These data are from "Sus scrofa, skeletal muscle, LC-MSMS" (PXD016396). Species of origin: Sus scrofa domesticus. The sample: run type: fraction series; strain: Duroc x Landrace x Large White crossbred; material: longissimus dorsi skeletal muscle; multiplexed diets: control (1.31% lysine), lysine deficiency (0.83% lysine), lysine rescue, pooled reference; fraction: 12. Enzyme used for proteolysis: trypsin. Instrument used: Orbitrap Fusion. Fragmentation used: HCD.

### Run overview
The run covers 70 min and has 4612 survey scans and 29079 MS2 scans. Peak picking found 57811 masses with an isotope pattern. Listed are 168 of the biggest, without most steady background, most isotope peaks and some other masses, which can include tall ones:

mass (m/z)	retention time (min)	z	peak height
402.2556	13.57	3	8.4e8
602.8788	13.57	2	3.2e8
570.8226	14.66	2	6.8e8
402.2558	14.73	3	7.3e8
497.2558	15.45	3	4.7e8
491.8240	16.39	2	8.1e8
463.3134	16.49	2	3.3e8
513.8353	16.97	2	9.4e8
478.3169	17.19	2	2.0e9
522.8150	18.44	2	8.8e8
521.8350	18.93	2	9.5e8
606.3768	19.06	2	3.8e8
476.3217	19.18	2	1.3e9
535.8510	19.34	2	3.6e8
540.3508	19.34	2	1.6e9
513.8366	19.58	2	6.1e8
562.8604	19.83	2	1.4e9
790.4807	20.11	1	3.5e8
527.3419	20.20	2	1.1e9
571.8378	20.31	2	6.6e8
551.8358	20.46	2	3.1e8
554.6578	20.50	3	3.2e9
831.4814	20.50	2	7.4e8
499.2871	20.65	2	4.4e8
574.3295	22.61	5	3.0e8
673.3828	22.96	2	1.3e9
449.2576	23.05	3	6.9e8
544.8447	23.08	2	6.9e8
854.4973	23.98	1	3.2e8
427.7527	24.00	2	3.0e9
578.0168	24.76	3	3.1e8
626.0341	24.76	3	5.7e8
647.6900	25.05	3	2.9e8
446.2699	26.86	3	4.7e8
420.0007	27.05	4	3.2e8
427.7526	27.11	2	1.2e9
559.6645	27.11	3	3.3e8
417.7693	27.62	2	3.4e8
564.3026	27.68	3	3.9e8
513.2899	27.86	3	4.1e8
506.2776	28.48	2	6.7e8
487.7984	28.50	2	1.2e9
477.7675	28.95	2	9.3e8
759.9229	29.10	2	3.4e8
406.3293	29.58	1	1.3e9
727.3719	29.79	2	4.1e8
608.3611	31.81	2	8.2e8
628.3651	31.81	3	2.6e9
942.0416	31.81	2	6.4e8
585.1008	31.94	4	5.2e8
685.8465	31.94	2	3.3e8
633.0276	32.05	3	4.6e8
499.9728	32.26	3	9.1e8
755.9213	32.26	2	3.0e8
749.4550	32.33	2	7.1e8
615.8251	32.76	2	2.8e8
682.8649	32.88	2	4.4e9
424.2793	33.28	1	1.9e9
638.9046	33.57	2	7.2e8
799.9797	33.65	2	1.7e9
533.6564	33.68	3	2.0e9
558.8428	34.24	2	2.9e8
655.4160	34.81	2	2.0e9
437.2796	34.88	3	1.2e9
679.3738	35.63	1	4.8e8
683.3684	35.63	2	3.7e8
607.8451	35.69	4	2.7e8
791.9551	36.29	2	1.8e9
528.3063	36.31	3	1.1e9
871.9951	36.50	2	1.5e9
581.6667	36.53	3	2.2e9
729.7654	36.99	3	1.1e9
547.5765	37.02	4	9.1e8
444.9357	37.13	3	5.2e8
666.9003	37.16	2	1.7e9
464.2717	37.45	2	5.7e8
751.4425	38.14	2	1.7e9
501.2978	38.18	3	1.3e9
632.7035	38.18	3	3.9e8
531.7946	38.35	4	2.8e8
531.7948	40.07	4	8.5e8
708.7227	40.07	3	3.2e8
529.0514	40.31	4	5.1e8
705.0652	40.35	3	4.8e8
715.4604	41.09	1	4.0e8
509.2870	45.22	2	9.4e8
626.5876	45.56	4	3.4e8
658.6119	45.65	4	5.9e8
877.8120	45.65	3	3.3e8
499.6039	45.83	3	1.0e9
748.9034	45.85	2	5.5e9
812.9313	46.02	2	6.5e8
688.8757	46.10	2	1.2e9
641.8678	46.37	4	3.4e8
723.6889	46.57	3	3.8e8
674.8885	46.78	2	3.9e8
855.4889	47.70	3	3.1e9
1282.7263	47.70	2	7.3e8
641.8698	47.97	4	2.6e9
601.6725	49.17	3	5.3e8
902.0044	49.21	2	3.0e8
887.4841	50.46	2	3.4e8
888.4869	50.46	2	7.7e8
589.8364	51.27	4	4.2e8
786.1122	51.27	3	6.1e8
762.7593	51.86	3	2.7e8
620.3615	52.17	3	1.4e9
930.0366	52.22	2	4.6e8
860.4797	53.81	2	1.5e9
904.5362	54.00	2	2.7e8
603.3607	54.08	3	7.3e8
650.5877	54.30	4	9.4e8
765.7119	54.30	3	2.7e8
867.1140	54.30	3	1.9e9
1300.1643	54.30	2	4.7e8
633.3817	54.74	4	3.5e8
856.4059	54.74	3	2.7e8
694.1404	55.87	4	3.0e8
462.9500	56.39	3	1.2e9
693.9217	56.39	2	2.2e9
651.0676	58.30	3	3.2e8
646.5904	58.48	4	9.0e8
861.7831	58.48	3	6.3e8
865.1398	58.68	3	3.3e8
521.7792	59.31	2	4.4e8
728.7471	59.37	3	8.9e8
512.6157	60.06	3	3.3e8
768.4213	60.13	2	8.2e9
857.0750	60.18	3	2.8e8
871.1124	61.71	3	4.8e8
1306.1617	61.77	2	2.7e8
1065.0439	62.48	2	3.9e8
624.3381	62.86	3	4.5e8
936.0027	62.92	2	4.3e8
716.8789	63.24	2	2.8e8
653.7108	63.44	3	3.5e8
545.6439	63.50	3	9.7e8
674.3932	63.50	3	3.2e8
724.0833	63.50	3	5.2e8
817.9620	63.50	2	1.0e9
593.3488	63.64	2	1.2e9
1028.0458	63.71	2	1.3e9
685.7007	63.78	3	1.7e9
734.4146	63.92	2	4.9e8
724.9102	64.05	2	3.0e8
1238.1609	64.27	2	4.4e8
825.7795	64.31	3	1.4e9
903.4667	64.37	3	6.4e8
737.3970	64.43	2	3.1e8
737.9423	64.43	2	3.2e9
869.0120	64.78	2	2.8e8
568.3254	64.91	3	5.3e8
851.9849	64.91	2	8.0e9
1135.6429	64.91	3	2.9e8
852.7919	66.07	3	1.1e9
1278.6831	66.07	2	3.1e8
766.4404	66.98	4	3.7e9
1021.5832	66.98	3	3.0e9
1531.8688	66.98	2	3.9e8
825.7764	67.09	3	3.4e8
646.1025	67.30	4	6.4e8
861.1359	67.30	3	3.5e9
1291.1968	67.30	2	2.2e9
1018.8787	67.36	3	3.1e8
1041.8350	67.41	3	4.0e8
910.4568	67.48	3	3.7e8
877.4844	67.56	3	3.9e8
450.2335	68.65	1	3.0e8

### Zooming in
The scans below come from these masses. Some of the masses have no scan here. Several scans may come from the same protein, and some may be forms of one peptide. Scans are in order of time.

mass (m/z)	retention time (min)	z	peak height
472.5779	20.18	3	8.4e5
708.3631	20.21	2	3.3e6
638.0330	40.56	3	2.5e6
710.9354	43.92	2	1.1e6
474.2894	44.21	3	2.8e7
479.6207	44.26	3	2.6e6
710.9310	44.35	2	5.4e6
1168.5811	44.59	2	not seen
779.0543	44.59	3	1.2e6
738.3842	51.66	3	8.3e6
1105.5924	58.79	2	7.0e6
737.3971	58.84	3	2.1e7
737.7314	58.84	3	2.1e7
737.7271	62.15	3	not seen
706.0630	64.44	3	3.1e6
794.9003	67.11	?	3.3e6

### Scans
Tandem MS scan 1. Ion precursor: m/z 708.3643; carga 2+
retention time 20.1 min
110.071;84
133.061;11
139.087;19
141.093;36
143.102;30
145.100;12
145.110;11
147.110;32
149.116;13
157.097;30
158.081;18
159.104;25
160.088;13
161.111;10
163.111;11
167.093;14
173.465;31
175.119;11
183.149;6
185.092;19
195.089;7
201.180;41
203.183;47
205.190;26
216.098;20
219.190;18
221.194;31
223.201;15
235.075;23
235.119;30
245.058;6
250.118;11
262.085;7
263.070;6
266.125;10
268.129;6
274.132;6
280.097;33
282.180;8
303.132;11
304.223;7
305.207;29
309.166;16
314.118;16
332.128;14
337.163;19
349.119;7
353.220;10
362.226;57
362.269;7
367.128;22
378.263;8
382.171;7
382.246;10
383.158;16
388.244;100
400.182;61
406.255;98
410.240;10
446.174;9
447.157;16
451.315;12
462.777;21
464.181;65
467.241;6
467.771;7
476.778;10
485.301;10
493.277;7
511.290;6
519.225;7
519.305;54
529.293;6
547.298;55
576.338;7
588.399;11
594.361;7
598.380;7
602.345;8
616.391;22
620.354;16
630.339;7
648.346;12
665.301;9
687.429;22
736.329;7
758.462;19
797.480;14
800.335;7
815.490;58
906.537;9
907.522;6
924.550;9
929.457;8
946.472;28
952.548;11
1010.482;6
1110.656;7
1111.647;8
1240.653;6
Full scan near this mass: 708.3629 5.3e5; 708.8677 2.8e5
Peptide: (itraq8)-TPIAAGHPSM(ox)N
Certainty: 0.99
Lower-ranked matches: none
Source protein: Isocitrate dehydrogenase [NAD] subunit alpha, mitochondrial (IDH3A, P56471)
Assignments: 133.06 -> y1+ +N, 280.10 -> y2+ +M(ox), 367.13 -> y3+ +S, 464.18 -> y4+ +P, 800.34 -> y8+, 1010.48 -> y10+ +PI, 406.26 -> b1+ +(itraq8)-T, 616.39 -> b3+ +PI, 687.43 -> b4+ +A, 758.46 -> b5+ +A, 815.49 -> b6+ +G, 952.55 -> b7+ +H, 476.78 -> b7++, 216.10 -> y2-CH4SO+, 262.09 -> y2-H2O+, 263.07 -> y2-NH3+, 303.13 -> y3-CH4SO+, 349.12 -> y3-H2O+, 400.18 -> y4-CH4SO+, 446.17 -> y4-H2O+, 447.16 -> y4-NH3+, 665.30 -> y7-CH4SO+, 946.47 -> y10-CH4SO+, 485.30 -> b2-H2O+, 598.38 -> b3-H2O+, 797.48 -> b6-H2O+, 467.77 -> b7-H2O++, 378.26 -> a1+, 588.40 -> a3+, 924.55 -> a7+, 266.13 -> internal-AGH, 282.18 -> internal-PIA, 314.12 -> internal-PSM(ox)-H2O, 332.13 -> internal-PSM(ox), 337.16 -> internal-AAGH, 353.22 -> internal-PIAA, 410.24 -> internal-PIAAG, 547.30 -> internal-PIAAGH, 110.07 -> immonium H

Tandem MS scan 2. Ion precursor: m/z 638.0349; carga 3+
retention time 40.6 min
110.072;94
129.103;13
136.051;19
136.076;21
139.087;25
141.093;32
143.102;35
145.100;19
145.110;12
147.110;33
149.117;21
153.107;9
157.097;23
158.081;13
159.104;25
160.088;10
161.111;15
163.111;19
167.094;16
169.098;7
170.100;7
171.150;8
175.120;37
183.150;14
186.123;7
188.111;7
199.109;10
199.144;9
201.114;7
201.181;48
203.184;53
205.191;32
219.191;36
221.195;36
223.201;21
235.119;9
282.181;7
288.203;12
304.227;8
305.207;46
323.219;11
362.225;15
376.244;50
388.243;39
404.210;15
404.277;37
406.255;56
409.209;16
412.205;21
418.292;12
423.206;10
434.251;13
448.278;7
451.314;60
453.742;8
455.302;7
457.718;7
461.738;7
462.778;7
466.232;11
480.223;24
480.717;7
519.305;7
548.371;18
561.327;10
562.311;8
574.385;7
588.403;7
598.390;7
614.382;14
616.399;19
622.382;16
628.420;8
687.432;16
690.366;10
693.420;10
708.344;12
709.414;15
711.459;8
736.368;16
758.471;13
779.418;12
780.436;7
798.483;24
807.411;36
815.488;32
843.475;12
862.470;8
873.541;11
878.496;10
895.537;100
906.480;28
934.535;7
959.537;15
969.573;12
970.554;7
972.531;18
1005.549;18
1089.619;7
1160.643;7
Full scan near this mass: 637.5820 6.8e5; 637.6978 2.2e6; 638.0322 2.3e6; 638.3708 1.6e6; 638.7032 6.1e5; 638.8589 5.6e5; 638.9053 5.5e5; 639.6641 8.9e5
Peptide: (itraq8)-TPIAAGHPSM(ox)NLLLR with an M+1 precursor
Certainty: 0.90
Lower-ranked matches: (itraq8)-TPIAAGHP(ox)SMNLLLR with an M+1 precursor, probability 0.05
Source protein: Isocitrate dehydrogenase [NAD] subunit alpha, mitochondrial (IDH3A, P56471)
Assignments for the leading candidate: 175.12 -> y1+ +R, 288.20 -> y2+ +L, 628.42 -> y5+ +NLL, 862.47 -> y7+ +SM(ox), 959.54 -> y8+ +P, 406.26 -> b1+ +(itraq8)-T, 616.40 -> b3+ +PI, 687.43 -> b4+ +A, 758.47 -> b5+ +A, 815.49 -> b6+ +G, 798.48 -> y7-CH4SO+, 895.54 -> y8-CH4SO+, 1089.62 -> y10-CH4SO+, 598.39 -> b3-H2O+, 934.54 -> b7-H2O+, 690.37 -> b11-H2O++, 588.40 -> a3+, 110.07 -> immonium H

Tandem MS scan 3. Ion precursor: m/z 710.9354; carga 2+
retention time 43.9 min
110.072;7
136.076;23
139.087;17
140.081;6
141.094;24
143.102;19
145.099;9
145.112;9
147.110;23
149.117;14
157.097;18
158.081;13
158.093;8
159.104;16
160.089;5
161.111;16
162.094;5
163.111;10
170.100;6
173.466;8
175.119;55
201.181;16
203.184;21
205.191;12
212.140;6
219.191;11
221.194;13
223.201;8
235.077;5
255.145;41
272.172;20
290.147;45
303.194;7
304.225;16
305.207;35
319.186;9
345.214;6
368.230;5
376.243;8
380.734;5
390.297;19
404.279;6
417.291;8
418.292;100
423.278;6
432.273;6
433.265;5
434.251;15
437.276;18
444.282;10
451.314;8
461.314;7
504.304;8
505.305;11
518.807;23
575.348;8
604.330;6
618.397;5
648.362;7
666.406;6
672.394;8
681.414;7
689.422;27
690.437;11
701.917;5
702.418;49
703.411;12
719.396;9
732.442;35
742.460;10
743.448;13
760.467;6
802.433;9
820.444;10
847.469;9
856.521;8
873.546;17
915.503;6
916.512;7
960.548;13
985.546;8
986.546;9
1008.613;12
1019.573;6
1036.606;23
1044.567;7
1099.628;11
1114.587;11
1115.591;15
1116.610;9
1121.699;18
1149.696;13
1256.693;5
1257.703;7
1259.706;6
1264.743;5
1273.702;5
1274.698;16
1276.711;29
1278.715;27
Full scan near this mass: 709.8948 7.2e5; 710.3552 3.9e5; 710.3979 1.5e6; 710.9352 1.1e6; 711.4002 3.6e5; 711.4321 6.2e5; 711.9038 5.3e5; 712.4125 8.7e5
Peptide: (itraq8)-RIDALYLPR
Certainty: 0.99
Lower-ranked matches: none
Source protein: Serpin A3-8 (LOC396685, A0A8D1BH12)
Assignments: 175.12 -> y1+ +R, 272.17 -> y2+ +P, 732.44 -> y6+, 847.47 -> y7+ +D, 960.55 -> y8+ +I, 461.31 -> b1+ +(itraq8)-R, 689.42 -> b3+ +ID, 760.47 -> b4+ +A, 380.73 -> b4++, 873.55 -> b5+ +L, 437.28 -> b5++, 1036.61 -> b6+ +Y, 518.81 -> b6++, 1149.70 -> b7+ +L, 575.35 -> b7++, 158.09 -> y1-NH3+, 255.15 -> y2-NH3+, 368.23 -> y3-NH3+, 672.39 -> b3-NH3+, 742.46 -> b4-H2O+, 743.45 -> b4-NH3+, 856.52 -> b5-NH3+, 1019.57 -> b6-NH3+, 1008.61 -> a6+, 1121.70 -> a7+, 701.92 -> prec-H2O++, 702.42 -> prec-NH3++, 136.08 -> immonium Y

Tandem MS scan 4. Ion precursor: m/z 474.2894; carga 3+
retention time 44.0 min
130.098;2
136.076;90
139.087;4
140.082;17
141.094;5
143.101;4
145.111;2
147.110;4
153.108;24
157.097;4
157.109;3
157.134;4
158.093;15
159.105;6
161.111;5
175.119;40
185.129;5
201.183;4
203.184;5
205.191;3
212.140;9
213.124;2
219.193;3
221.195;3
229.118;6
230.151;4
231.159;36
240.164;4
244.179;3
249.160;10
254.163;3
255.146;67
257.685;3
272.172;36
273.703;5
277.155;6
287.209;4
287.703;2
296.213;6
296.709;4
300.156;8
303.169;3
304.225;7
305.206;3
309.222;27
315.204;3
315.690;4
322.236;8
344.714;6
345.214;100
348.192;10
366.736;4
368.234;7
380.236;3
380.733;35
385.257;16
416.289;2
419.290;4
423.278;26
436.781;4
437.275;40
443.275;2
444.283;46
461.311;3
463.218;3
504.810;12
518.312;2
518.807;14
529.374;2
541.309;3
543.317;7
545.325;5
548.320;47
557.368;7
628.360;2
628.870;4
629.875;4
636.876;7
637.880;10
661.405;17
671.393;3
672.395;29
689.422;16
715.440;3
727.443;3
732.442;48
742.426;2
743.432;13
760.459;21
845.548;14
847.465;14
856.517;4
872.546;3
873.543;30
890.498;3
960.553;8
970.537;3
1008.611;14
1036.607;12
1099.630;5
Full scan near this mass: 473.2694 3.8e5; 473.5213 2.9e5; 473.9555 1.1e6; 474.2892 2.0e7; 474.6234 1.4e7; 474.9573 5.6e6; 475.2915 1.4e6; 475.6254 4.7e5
Same neutral mass as scan 3, in a different charge state and at about the same time. The peaks in common include scan 3's b5++, b6+, b6++, y1+, y2+, y6+, y7+ and y8+.
Peptide: (itraq8)-RIDALYLPR
Certainty: 0.99
Lower-ranked matches: none
Source protein: Serpin A3-8 (LOC396685, A0A8D1BH12)
Assignments: 175.12 -> y1+ +R, 272.17 -> y2+ +P, 385.26 -> y3+ +L, 548.32 -> y4+ +Y, 661.41 -> y5+ +L, 732.44 -> y6+ +A, 847.47 -> y7+ +D, 960.55 -> y8+ +I, 461.31 -> b1+ +(itraq8)-R, 231.16 -> b1++, 287.70 -> b2++ +I, 689.42 -> b3+ +D, 345.21 -> b3++, 760.46 -> b4+ +A, 380.73 -> b4++, 873.54 -> b5+ +L, 437.28 -> b5++, 1036.61 -> b6+ +Y, 518.81 -> b6++, 157.11 -> y1-H2O+, 158.09 -> y1-NH3+, 254.16 -> y2-H2O+, 255.15 -> y2-NH3+, 368.23 -> y3-NH3+, 557.37 -> b2-NH3+, 672.40 -> b3-NH3+, 743.43 -> b4-NH3+, 856.52 -> b5-NH3+, 845.55 -> a5+, 1008.61 -> a6+, 157.13 -> internal-AL-CO, 185.13 -> internal-AL, 229.12 -> internal-ID, 249.16 -> internal-LY-CO, 277.16 -> internal-LY, 300.16 -> internal-IDA, 348.19 -> internal-ALY, 463.22 -> internal-DALY, 136.08 -> immonium Y

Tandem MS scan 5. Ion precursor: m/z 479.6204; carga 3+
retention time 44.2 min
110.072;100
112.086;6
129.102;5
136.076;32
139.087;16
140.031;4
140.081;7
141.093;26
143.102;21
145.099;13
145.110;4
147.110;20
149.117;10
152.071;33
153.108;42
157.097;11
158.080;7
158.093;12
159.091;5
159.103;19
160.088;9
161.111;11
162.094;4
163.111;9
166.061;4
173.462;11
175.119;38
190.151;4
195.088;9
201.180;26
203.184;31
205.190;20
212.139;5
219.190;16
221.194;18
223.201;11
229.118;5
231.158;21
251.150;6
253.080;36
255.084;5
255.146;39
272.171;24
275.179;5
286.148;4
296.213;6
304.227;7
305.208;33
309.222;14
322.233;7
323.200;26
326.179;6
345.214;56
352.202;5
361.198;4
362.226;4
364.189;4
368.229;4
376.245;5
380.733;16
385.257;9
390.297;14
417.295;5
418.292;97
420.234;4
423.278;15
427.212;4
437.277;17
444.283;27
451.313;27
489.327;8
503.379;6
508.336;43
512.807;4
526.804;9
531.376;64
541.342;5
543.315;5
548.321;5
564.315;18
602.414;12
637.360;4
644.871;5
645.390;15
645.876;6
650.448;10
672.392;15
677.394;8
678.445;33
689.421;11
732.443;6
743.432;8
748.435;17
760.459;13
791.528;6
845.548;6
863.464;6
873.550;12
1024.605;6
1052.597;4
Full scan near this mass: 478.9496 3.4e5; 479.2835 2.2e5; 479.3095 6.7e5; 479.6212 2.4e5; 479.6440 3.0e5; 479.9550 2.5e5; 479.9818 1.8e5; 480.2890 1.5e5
Peptide: no confident match

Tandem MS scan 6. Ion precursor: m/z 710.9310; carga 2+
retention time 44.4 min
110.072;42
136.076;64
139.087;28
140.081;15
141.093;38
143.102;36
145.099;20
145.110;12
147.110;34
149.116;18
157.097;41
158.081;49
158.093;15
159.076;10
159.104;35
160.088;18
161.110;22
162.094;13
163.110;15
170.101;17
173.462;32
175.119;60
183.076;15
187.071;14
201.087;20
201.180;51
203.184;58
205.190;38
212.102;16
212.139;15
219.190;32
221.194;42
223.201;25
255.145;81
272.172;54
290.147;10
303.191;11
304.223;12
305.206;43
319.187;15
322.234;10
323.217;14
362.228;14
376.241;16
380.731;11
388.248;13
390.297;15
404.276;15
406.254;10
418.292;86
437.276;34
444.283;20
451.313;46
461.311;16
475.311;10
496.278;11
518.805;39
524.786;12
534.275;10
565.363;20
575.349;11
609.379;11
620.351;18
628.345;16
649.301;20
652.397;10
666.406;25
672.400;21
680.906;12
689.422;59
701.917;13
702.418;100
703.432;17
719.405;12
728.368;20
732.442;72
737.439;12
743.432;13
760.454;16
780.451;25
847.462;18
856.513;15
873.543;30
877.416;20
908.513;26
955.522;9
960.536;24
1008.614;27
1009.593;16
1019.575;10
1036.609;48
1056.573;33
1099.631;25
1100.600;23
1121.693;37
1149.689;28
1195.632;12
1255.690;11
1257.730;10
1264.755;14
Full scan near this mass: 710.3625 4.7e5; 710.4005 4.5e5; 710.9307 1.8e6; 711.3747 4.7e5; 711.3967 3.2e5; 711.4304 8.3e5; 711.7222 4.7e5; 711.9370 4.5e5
The same neutral mass as scan 4, at another charge and at about the same time. The peaks in common include that scan's b5++, b6+, b6++, y1+, y2+, y6+, y7+ and y8+.
Peptide: (itraq8)-RIDALYLPR
Certainty: 0.99
Lower-ranked matches: none
Source protein: Serpin A3-8 (LOC396685, A0A8D1BH12)
Assignments: 175.12 -> y1+ +R, 272.17 -> y2+ +P, 732.44 -> y6+, 847.46 -> y7+ +D, 960.54 -> y8+ +I, 461.31 -> b1+ +(itraq8)-R, 689.42 -> b3+ +ID, 760.45 -> b4+ +A, 380.73 -> b4++, 873.54 -> b5+ +L, 437.28 -> b5++, 1036.61 -> b6+ +Y, 518.81 -> b6++, 1149.69 -> b7+ +L, 575.35 -> b7++, 158.09 -> y1-NH3+, 255.15 -> y2-NH3+, 672.40 -> b3-NH3+, 743.43 -> b4-NH3+, 856.51 -> b5-NH3+, 1019.58 -> b6-NH3+, 1008.61 -> a6+, 1121.69 -> a7+, 701.92 -> prec-H2O++, 702.42 -> prec-NH3++, 136.08 -> immonium Y

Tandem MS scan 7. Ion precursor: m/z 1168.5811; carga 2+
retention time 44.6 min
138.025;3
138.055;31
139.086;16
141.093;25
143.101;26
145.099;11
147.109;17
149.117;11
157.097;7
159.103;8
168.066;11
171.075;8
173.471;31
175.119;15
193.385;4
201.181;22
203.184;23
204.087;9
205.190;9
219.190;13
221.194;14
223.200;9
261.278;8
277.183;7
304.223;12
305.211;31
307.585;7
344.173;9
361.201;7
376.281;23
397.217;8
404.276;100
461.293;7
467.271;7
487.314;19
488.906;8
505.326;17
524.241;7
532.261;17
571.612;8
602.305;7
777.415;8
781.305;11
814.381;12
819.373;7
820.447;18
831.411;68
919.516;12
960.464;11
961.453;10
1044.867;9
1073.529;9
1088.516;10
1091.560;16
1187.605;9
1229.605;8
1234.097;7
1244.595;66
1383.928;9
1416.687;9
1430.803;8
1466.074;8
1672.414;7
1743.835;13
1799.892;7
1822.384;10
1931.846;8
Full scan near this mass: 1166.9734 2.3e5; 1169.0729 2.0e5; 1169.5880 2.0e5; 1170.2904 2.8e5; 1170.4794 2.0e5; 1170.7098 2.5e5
Peptide: (itraq8)-VTSGGGGVGDGVQEPTTGNWR with an M+1 precursor
Certainty: 0.99
Lower-ranked matches: none
Source protein: Dynamin-1-like protein (DNM1L, A0A8D1R4P0)
Assignments: 175.12 -> y1+ +R, 361.20 -> y2+ +W, 532.26 -> y4+ +GN, 831.41 -> y7+ +PTT, 960.46 -> y8+ +E, 1088.52 -> y9+ +Q, 1244.60 -> y11+ +GV, 1743.84 -> y18+, 1931.85 -> y20+ +TS, 404.28 -> b1+ +(itraq8)-V, 505.33 -> b2+ +T, 820.45 -> b7+, 919.52 -> b8+ +V, 1091.56 -> b10+ +GD, 344.17 -> y2-NH3+, 814.38 -> y7-NH3+, 487.31 -> b2-H2O+, 376.28 -> a1+, 157.10 -> internal-GV, 305.21 -> tag ion

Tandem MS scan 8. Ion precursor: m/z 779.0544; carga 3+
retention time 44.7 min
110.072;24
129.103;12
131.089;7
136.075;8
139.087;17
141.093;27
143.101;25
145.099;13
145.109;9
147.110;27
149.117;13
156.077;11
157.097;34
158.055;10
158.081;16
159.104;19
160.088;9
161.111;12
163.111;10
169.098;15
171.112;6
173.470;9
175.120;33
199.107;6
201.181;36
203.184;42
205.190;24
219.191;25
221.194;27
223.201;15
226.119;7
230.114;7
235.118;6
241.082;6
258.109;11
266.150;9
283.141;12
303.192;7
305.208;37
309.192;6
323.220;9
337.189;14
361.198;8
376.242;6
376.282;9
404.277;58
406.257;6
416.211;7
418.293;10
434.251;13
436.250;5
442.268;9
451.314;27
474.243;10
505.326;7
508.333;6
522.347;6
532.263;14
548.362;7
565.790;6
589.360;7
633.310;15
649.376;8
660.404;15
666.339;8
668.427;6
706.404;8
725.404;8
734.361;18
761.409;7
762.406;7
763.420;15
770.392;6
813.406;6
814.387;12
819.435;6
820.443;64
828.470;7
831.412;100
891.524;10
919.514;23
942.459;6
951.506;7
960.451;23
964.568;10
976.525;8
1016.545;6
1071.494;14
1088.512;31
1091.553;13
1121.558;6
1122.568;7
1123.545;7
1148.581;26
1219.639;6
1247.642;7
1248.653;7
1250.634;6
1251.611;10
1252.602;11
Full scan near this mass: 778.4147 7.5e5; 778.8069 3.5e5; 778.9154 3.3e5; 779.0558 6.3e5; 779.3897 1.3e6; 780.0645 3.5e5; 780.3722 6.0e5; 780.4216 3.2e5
Peptide: (itraq8)-VTSGGGGVGDGVQEPTTGNWR
Certainty: 0.99
Lower-ranked matches: none
Source protein: Dynamin-1-like protein (DNM1L, A0A8D1R4P0)
Assignments: 175.12 -> y1+ +R, 361.20 -> y2+ +W, 532.26 -> y4+ +GN, 633.31 -> y5+ +T, 734.36 -> y6+ +T, 831.41 -> y7+ +P, 416.21 -> y7++, 960.45 -> y8+ +E, 1088.51 -> y9+ +Q, 404.28 -> b1+ +(itraq8)-V, 505.33 -> b2+ +T, 649.38 -> b4+ +SG, 706.40 -> b5+ +G, 763.42 -> b6+ +G, 820.44 -> b7+ +G, 919.51 -> b8+ +V, 976.53 -> b9+ +G, 1091.55 -> b10+ +D, 1148.58 -> b11+ +G, 1247.64 -> b12+ +V, 813.41 -> y7-H2O+, 814.39 -> y7-NH3+, 942.46 -> y8-H2O+, 1071.49 -> y9-NH3+, 376.28 -> a1+, 891.52 -> a8+, 1248.65 -> b12+ isotope

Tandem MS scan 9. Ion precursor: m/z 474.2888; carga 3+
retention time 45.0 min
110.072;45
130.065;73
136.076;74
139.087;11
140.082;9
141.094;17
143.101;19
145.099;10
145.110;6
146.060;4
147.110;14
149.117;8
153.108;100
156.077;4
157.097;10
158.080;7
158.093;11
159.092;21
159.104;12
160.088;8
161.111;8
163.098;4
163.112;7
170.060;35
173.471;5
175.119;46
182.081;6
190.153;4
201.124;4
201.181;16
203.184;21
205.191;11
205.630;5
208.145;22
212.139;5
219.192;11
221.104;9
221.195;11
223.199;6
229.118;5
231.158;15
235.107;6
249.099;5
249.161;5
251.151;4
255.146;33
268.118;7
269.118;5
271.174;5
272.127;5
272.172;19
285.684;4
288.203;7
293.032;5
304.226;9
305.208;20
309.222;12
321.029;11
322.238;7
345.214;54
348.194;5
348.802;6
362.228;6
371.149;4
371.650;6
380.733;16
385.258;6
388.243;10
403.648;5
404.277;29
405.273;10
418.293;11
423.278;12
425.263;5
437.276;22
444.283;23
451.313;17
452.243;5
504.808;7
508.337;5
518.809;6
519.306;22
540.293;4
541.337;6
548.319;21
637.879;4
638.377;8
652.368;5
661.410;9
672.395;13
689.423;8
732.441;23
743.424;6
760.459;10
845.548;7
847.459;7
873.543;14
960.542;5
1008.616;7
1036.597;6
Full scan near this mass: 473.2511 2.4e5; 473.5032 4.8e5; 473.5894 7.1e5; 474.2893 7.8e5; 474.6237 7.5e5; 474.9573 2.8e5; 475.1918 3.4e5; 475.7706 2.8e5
Same precursor as scan 4. Recurring here: that scan's y1+, y2+, y3+, y4+, y5+, y6+, y7+ and y8+.
Peptide: (itraq8)-RIDALYLPR
Certainty: 0.99
Lower-ranked matches: none
Source protein: Serpin A3-8 (LOC396685, A0A8D1BH12)
Assignments: 175.12 -> y1+ +R, 272.17 -> y2+ +P, 385.26 -> y3+ +L, 548.32 -> y4+ +Y, 661.41 -> y5+ +L, 732.44 -> y6+ +A, 847.46 -> y7+ +D, 960.54 -> y8+ +I, 231.16 -> b1++ +(itraq8)-R, 689.42 -> b3+ +ID, 345.21 -> b3++, 760.46 -> b4+ +A, 380.73 -> b4++, 873.54 -> b5+ +L, 437.28 -> b5++, 1036.60 -> b6+ +Y, 518.81 -> b6++, 158.09 -> y1-NH3+, 255.15 -> y2-NH3+, 672.40 -> b3-NH3+, 743.42 -> b4-NH3+, 845.55 -> a5+, 1008.62 -> a6+, 348.19 -> internal-ALY, 136.08 -> immonium Y

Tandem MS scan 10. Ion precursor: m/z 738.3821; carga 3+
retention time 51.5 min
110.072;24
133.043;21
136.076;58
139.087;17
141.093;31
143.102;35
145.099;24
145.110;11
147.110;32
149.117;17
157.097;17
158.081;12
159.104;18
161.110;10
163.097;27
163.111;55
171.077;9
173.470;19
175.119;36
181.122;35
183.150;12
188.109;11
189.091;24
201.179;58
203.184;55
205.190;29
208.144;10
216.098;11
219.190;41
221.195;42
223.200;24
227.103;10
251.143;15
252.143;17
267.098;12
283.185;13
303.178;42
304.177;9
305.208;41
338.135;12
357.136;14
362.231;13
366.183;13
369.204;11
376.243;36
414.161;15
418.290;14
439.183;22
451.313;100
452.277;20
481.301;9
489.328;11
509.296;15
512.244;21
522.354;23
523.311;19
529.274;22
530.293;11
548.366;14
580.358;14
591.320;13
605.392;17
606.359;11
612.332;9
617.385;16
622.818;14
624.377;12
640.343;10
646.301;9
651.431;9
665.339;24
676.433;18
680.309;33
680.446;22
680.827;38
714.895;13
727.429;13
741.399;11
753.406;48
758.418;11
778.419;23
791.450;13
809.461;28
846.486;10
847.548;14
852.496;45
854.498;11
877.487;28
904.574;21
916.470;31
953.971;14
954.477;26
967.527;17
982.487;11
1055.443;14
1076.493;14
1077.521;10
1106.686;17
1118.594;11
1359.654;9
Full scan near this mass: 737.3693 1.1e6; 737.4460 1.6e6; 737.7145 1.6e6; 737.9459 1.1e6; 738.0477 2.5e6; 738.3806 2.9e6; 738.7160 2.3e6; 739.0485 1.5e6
Peptide: (itraq8)-FATEYC(cam)NTIEGTAK(itraq8)
Certainty: 0.99
Lower-ranked matches: none
Source protein: Dynamin-1-like protein (DNM1L, A0A8D1R4P0)
Assignments: 451.31 -> y1+ +K(itraq8), 522.35 -> y2+ +A, 809.46 -> y5+ +EGT, 452.28 -> b1+ +(itraq8)-F, 523.31 -> b2+ +A, 753.41 -> b4+ +TE, 916.47 -> b5+ +Y, 1076.49 -> b6+ +C(cam), 605.39 -> y3-H2O+, 791.45 -> y5-H2O+, 640.34 -> y9-H2O++, 606.36 -> b3-H2O+, 133.04 -> immonium C(cam), 136.08 -> immonium Y, 305.21 -> tag ion

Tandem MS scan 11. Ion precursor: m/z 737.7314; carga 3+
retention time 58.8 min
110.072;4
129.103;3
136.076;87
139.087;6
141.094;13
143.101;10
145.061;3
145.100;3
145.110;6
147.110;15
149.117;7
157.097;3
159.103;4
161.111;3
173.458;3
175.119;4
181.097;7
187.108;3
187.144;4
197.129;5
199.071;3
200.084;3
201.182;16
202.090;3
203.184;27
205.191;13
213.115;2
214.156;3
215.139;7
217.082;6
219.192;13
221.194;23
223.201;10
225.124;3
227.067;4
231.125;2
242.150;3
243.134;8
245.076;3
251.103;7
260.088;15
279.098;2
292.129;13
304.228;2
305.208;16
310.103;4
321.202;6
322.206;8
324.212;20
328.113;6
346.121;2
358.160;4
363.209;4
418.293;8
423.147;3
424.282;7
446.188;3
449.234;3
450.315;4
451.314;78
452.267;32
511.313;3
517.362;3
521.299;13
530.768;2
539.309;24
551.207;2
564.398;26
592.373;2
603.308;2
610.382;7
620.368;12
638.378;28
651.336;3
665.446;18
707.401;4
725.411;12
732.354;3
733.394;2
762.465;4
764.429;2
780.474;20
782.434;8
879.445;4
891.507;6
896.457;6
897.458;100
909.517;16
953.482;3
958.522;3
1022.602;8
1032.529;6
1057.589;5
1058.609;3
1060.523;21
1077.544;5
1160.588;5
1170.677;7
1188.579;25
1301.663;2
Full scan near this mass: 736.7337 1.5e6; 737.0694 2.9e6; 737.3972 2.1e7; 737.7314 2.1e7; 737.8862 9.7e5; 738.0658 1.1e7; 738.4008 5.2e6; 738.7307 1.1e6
Peptide: (itraq8)-FSVSGDYQLEDTLK(itraq8) with an M+1 precursor
Certainty: 0.99
Lower-ranked matches: none
Source protein: Serpin A3-8 (LOC396685, A0A8D1BH12)
Assignments: 451.31 -> y1+ +K(itraq8), 564.40 -> y2+ +L, 665.45 -> y3+ +T, 780.47 -> y4+ +D, 909.52 -> y5+ +E, 1022.60 -> y6+ +L, 539.31 -> b2+ +(itraq8)-FS, 638.38 -> b3+ +V, 725.41 -> b4+ +S, 782.43 -> b5+ +G, 897.46 -> b6+ +D, 1060.52 -> b7+ +Y, 1188.58 -> b8+ +Q, 1301.66 -> b9+ +L, 762.47 -> y4-H2O+, 891.51 -> y5-H2O+, 521.30 -> b2-H2O+, 620.37 -> b3-H2O+, 707.40 -> b4-H2O+, 764.43 -> b5-H2O+, 879.45 -> b6-H2O+, 424.28 -> a1+, 511.31 -> a2+, 610.38 -> a3+, 1032.53 -> a7+, 1160.59 -> a8+, 145.06 -> internal-SG, 187.11 -> internal-SV, 187.14 -> internal-TL-CO, 197.13 -> internal-TL-H2O, 199.07 -> internal-DT-H2O, 214.16 -> internal-QL-CO, 215.14 -> internal-TL, 217.08 -> internal-DT, 225.12 -> internal-LE-H2O, 227.07 -> internal-ED-H2O, 242.15 -> internal-QL, 243.13 -> internal-LE, 245.08 -> internal-ED, 251.10 -> internal-DY-CO, 260.09 -> internal-SGD, 279.10 -> internal-DY, 292.13 -> internal-YQ, 328.11 -> internal-EDT-H2O, 346.12 -> internal-EDT, 358.16 -> internal-LED, 423.15 -> internal-SGDY, 136.08 -> immonium Y

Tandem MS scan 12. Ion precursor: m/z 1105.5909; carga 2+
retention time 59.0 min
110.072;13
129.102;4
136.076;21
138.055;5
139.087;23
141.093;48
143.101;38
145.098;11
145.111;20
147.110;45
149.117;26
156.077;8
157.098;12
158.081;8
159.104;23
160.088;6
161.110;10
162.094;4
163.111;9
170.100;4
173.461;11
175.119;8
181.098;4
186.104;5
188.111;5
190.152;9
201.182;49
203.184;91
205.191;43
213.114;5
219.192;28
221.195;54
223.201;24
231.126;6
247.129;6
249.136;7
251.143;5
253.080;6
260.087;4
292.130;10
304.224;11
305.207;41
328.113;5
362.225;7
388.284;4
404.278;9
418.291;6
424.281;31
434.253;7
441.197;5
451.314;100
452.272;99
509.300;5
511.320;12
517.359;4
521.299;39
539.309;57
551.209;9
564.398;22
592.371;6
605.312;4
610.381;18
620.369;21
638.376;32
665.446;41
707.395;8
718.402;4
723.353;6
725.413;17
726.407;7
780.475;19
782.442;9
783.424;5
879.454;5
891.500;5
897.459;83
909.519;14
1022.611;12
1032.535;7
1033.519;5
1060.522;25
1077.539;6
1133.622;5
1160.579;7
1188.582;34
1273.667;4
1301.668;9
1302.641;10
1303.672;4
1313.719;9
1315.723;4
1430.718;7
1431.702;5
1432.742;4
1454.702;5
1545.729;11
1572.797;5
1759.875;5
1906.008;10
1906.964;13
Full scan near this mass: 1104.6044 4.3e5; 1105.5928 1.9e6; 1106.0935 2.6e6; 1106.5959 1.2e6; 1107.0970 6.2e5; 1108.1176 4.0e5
Peptide: (itraq8)-FSVSGDYQLEDTLK(itraq8)
Certainty: 0.99
Lower-ranked matches: none
Source protein: Serpin A3-8 (LOC396685, A0A8D1BH12)
Assignments: 451.31 -> y1+ +K(itraq8), 564.40 -> y2+ +L, 665.45 -> y3+ +T, 780.48 -> y4+ +D, 909.52 -> y5+ +E, 1022.61 -> y6+ +L, 1313.72 -> y8+ +YQ, 1572.80 -> y11+ +SGD, 452.27 -> b1+ +(itraq8)-F, 539.31 -> b2+ +S, 638.38 -> b3+ +V, 725.41 -> b4+ +S, 782.44 -> b5+ +G, 897.46 -> b6+ +D, 1060.52 -> b7+ +Y, 1188.58 -> b8+ +Q, 1301.67 -> b9+ +L, 1430.72 -> b10+ +E, 1545.73 -> b11+ +D, 1759.88 -> b13+ +TL, 891.50 -> y5-H2O+, 1133.62 -> y7-NH3+, 521.30 -> b2-H2O+, 620.37 -> b3-H2O+, 707.40 -> b4-H2O+, 879.45 -> b6-H2O+, 424.28 -> a1+, 511.32 -> a2+, 610.38 -> a3+, 1160.58 -> a8+, 1273.67 -> a9+, 260.09 -> internal-SGD, 292.13 -> internal-YQ, 136.08 -> immonium Y

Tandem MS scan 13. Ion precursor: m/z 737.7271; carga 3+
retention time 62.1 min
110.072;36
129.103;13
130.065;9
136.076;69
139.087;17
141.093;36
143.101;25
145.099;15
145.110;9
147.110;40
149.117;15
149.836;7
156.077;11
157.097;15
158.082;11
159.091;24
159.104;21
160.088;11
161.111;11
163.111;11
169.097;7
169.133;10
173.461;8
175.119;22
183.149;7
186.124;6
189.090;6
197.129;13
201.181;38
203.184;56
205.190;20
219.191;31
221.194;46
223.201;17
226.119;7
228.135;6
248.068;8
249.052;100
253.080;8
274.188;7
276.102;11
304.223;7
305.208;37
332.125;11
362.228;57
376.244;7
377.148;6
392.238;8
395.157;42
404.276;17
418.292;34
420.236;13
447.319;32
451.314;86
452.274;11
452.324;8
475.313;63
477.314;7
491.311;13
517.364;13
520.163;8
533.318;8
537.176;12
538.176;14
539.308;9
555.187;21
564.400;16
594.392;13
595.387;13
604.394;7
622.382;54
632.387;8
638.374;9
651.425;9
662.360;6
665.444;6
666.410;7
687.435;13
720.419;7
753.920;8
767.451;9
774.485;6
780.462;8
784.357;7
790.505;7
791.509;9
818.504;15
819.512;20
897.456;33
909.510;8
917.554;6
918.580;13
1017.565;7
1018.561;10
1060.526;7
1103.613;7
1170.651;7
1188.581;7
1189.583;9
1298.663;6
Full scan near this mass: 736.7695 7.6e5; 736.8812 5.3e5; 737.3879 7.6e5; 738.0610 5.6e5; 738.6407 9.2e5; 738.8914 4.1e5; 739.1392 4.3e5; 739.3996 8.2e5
Peptide: (itraq8)-FSVSGDYQLEDTLK(itraq8) with an M+1 precursor
Certainty: 0.95
Lower-ranked matches: none
Source protein: Serpin A3-8 (LOC396685, A0A8D1BH12)
Assignments: 451.31 -> y1+ +K(itraq8), 564.40 -> y2+ +L, 665.44 -> y3+ +T, 780.46 -> y4+ +D, 909.51 -> y5+ +E, 452.27 -> b1+ +(itraq8)-F, 539.31 -> b2+ +S, 638.37 -> b3+ +V, 897.46 -> b6+ +SGD, 1060.53 -> b7+ +Y, 1188.58 -> b8+ +Q, 274.19 -> y2-NH3++, 136.08 -> immonium Y, 305.21 -> tag ion, 1189.58 -> b8+ isotope

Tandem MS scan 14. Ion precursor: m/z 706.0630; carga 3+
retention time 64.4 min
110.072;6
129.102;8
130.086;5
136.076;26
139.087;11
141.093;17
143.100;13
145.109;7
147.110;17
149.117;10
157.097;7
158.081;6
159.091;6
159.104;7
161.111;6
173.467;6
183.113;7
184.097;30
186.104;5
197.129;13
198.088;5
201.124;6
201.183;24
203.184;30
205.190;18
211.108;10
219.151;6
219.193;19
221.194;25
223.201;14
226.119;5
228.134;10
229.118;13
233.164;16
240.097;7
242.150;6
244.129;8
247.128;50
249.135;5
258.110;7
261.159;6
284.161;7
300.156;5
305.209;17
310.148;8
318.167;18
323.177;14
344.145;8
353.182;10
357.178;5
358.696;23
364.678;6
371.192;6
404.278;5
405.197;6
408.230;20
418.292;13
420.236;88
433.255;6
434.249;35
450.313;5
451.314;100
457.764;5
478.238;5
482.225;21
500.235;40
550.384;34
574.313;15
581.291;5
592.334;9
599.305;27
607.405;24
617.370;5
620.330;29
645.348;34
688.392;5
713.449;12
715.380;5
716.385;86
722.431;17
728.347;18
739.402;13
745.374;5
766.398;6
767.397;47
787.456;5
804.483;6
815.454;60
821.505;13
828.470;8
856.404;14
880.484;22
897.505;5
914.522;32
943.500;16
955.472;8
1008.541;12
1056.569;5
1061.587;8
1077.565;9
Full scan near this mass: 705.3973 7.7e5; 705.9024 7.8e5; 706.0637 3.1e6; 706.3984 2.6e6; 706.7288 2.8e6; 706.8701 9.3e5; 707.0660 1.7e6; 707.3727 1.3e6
Peptide: (itraq8)-DPGAAVVFINDYVK(itraq8)
Certainty: 0.99
Lower-ranked matches: none
Source protein: Serpin A3-8 (LOC396685, A0A8D1BH12)
Assignments: 451.31 -> y1+ +K(itraq8), 550.38 -> y2+ +V, 713.45 -> y3+ +Y, 828.47 -> y4+ +D, 420.24 -> b1+ +(itraq8)-D, 574.31 -> b3+ +PG, 645.35 -> b4+ +A, 716.39 -> b5+ +A, 815.45 -> b6+ +V, 914.52 -> b7+ +V, 1061.59 -> b8+ +F, 688.39 -> a5+, 787.46 -> a6+, 226.12 -> internal-PGA, 242.15 -> internal-AAV, 136.08 -> immonium Y, 305.21 -> tag ion

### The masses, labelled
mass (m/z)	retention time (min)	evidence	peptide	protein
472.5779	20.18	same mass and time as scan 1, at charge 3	(itraq8)-TPIAAGHPSM(ox)N	IDH3A
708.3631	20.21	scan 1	(itraq8)-TPIAAGHPSM(ox)N	IDH3A
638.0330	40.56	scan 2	(itraq8)-TPIAAGHPSM(ox)NLLLR with an M+1 precursor (site uncertain)	IDH3A
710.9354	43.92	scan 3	(itraq8)-RIDALYLPR	Serpin A3-8 (A0A8D1BH12)
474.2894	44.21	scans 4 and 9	(itraq8)-RIDALYLPR	Serpin A3-8 (A0A8D1BH12)
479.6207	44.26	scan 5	not assigned	-
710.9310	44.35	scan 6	(itraq8)-RIDALYLPR	Serpin A3-8 (A0A8D1BH12)
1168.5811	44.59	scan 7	(itraq8)-VTSGGGGVGDGVQEPTTGNWR with an M+1 precursor	DNM1L
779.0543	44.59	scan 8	(itraq8)-VTSGGGGVGDGVQEPTTGNWR	DNM1L
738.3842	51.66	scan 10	(itraq8)-FATEYC(cam)NTIEGTAK(itraq8)	DNM1L
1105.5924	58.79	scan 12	(itraq8)-FSVSGDYQLEDTLK(itraq8)	Serpin A3-8 (A0A8D1BH12)
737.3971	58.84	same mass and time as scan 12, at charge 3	(itraq8)-FSVSGDYQLEDTLK(itraq8)	Serpin A3-8 (A0A8D1BH12)
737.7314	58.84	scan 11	(itraq8)-FSVSGDYQLEDTLK(itraq8) with an M+1 precursor	Serpin A3-8 (A0A8D1BH12)
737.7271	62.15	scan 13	(itraq8)-FSVSGDYQLEDTLK(itraq8) with an M+1 precursor	Serpin A3-8 (A0A8D1BH12)
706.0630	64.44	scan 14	(itraq8)-DPGAAVVFINDYVK(itraq8)	Serpin A3-8 (A0A8D1BH12)
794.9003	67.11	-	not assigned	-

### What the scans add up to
- Scans 1 and 2: 2 peptides of Isocitrate dehydrogenase [NAD] subunit alpha, mitochondrial (IDH3A, P56471). These scans cover residues 101-115 of its 366 residues.
- Scans 3, 4, 6, 9, 11, 12, 13 and 14: 3 peptides of Serpin A3-8 (LOC396685, A0A8D1BH12). These scans cover residues 175-188 and 310-332 of its 423 residues.
- Scans 7, 8 and 10: 2 peptides of Dynamin-1-like protein (DNM1L, A0A8D1R4P0). These scans cover residues 1034-1047 and 1264-1284 of its 1415 residues.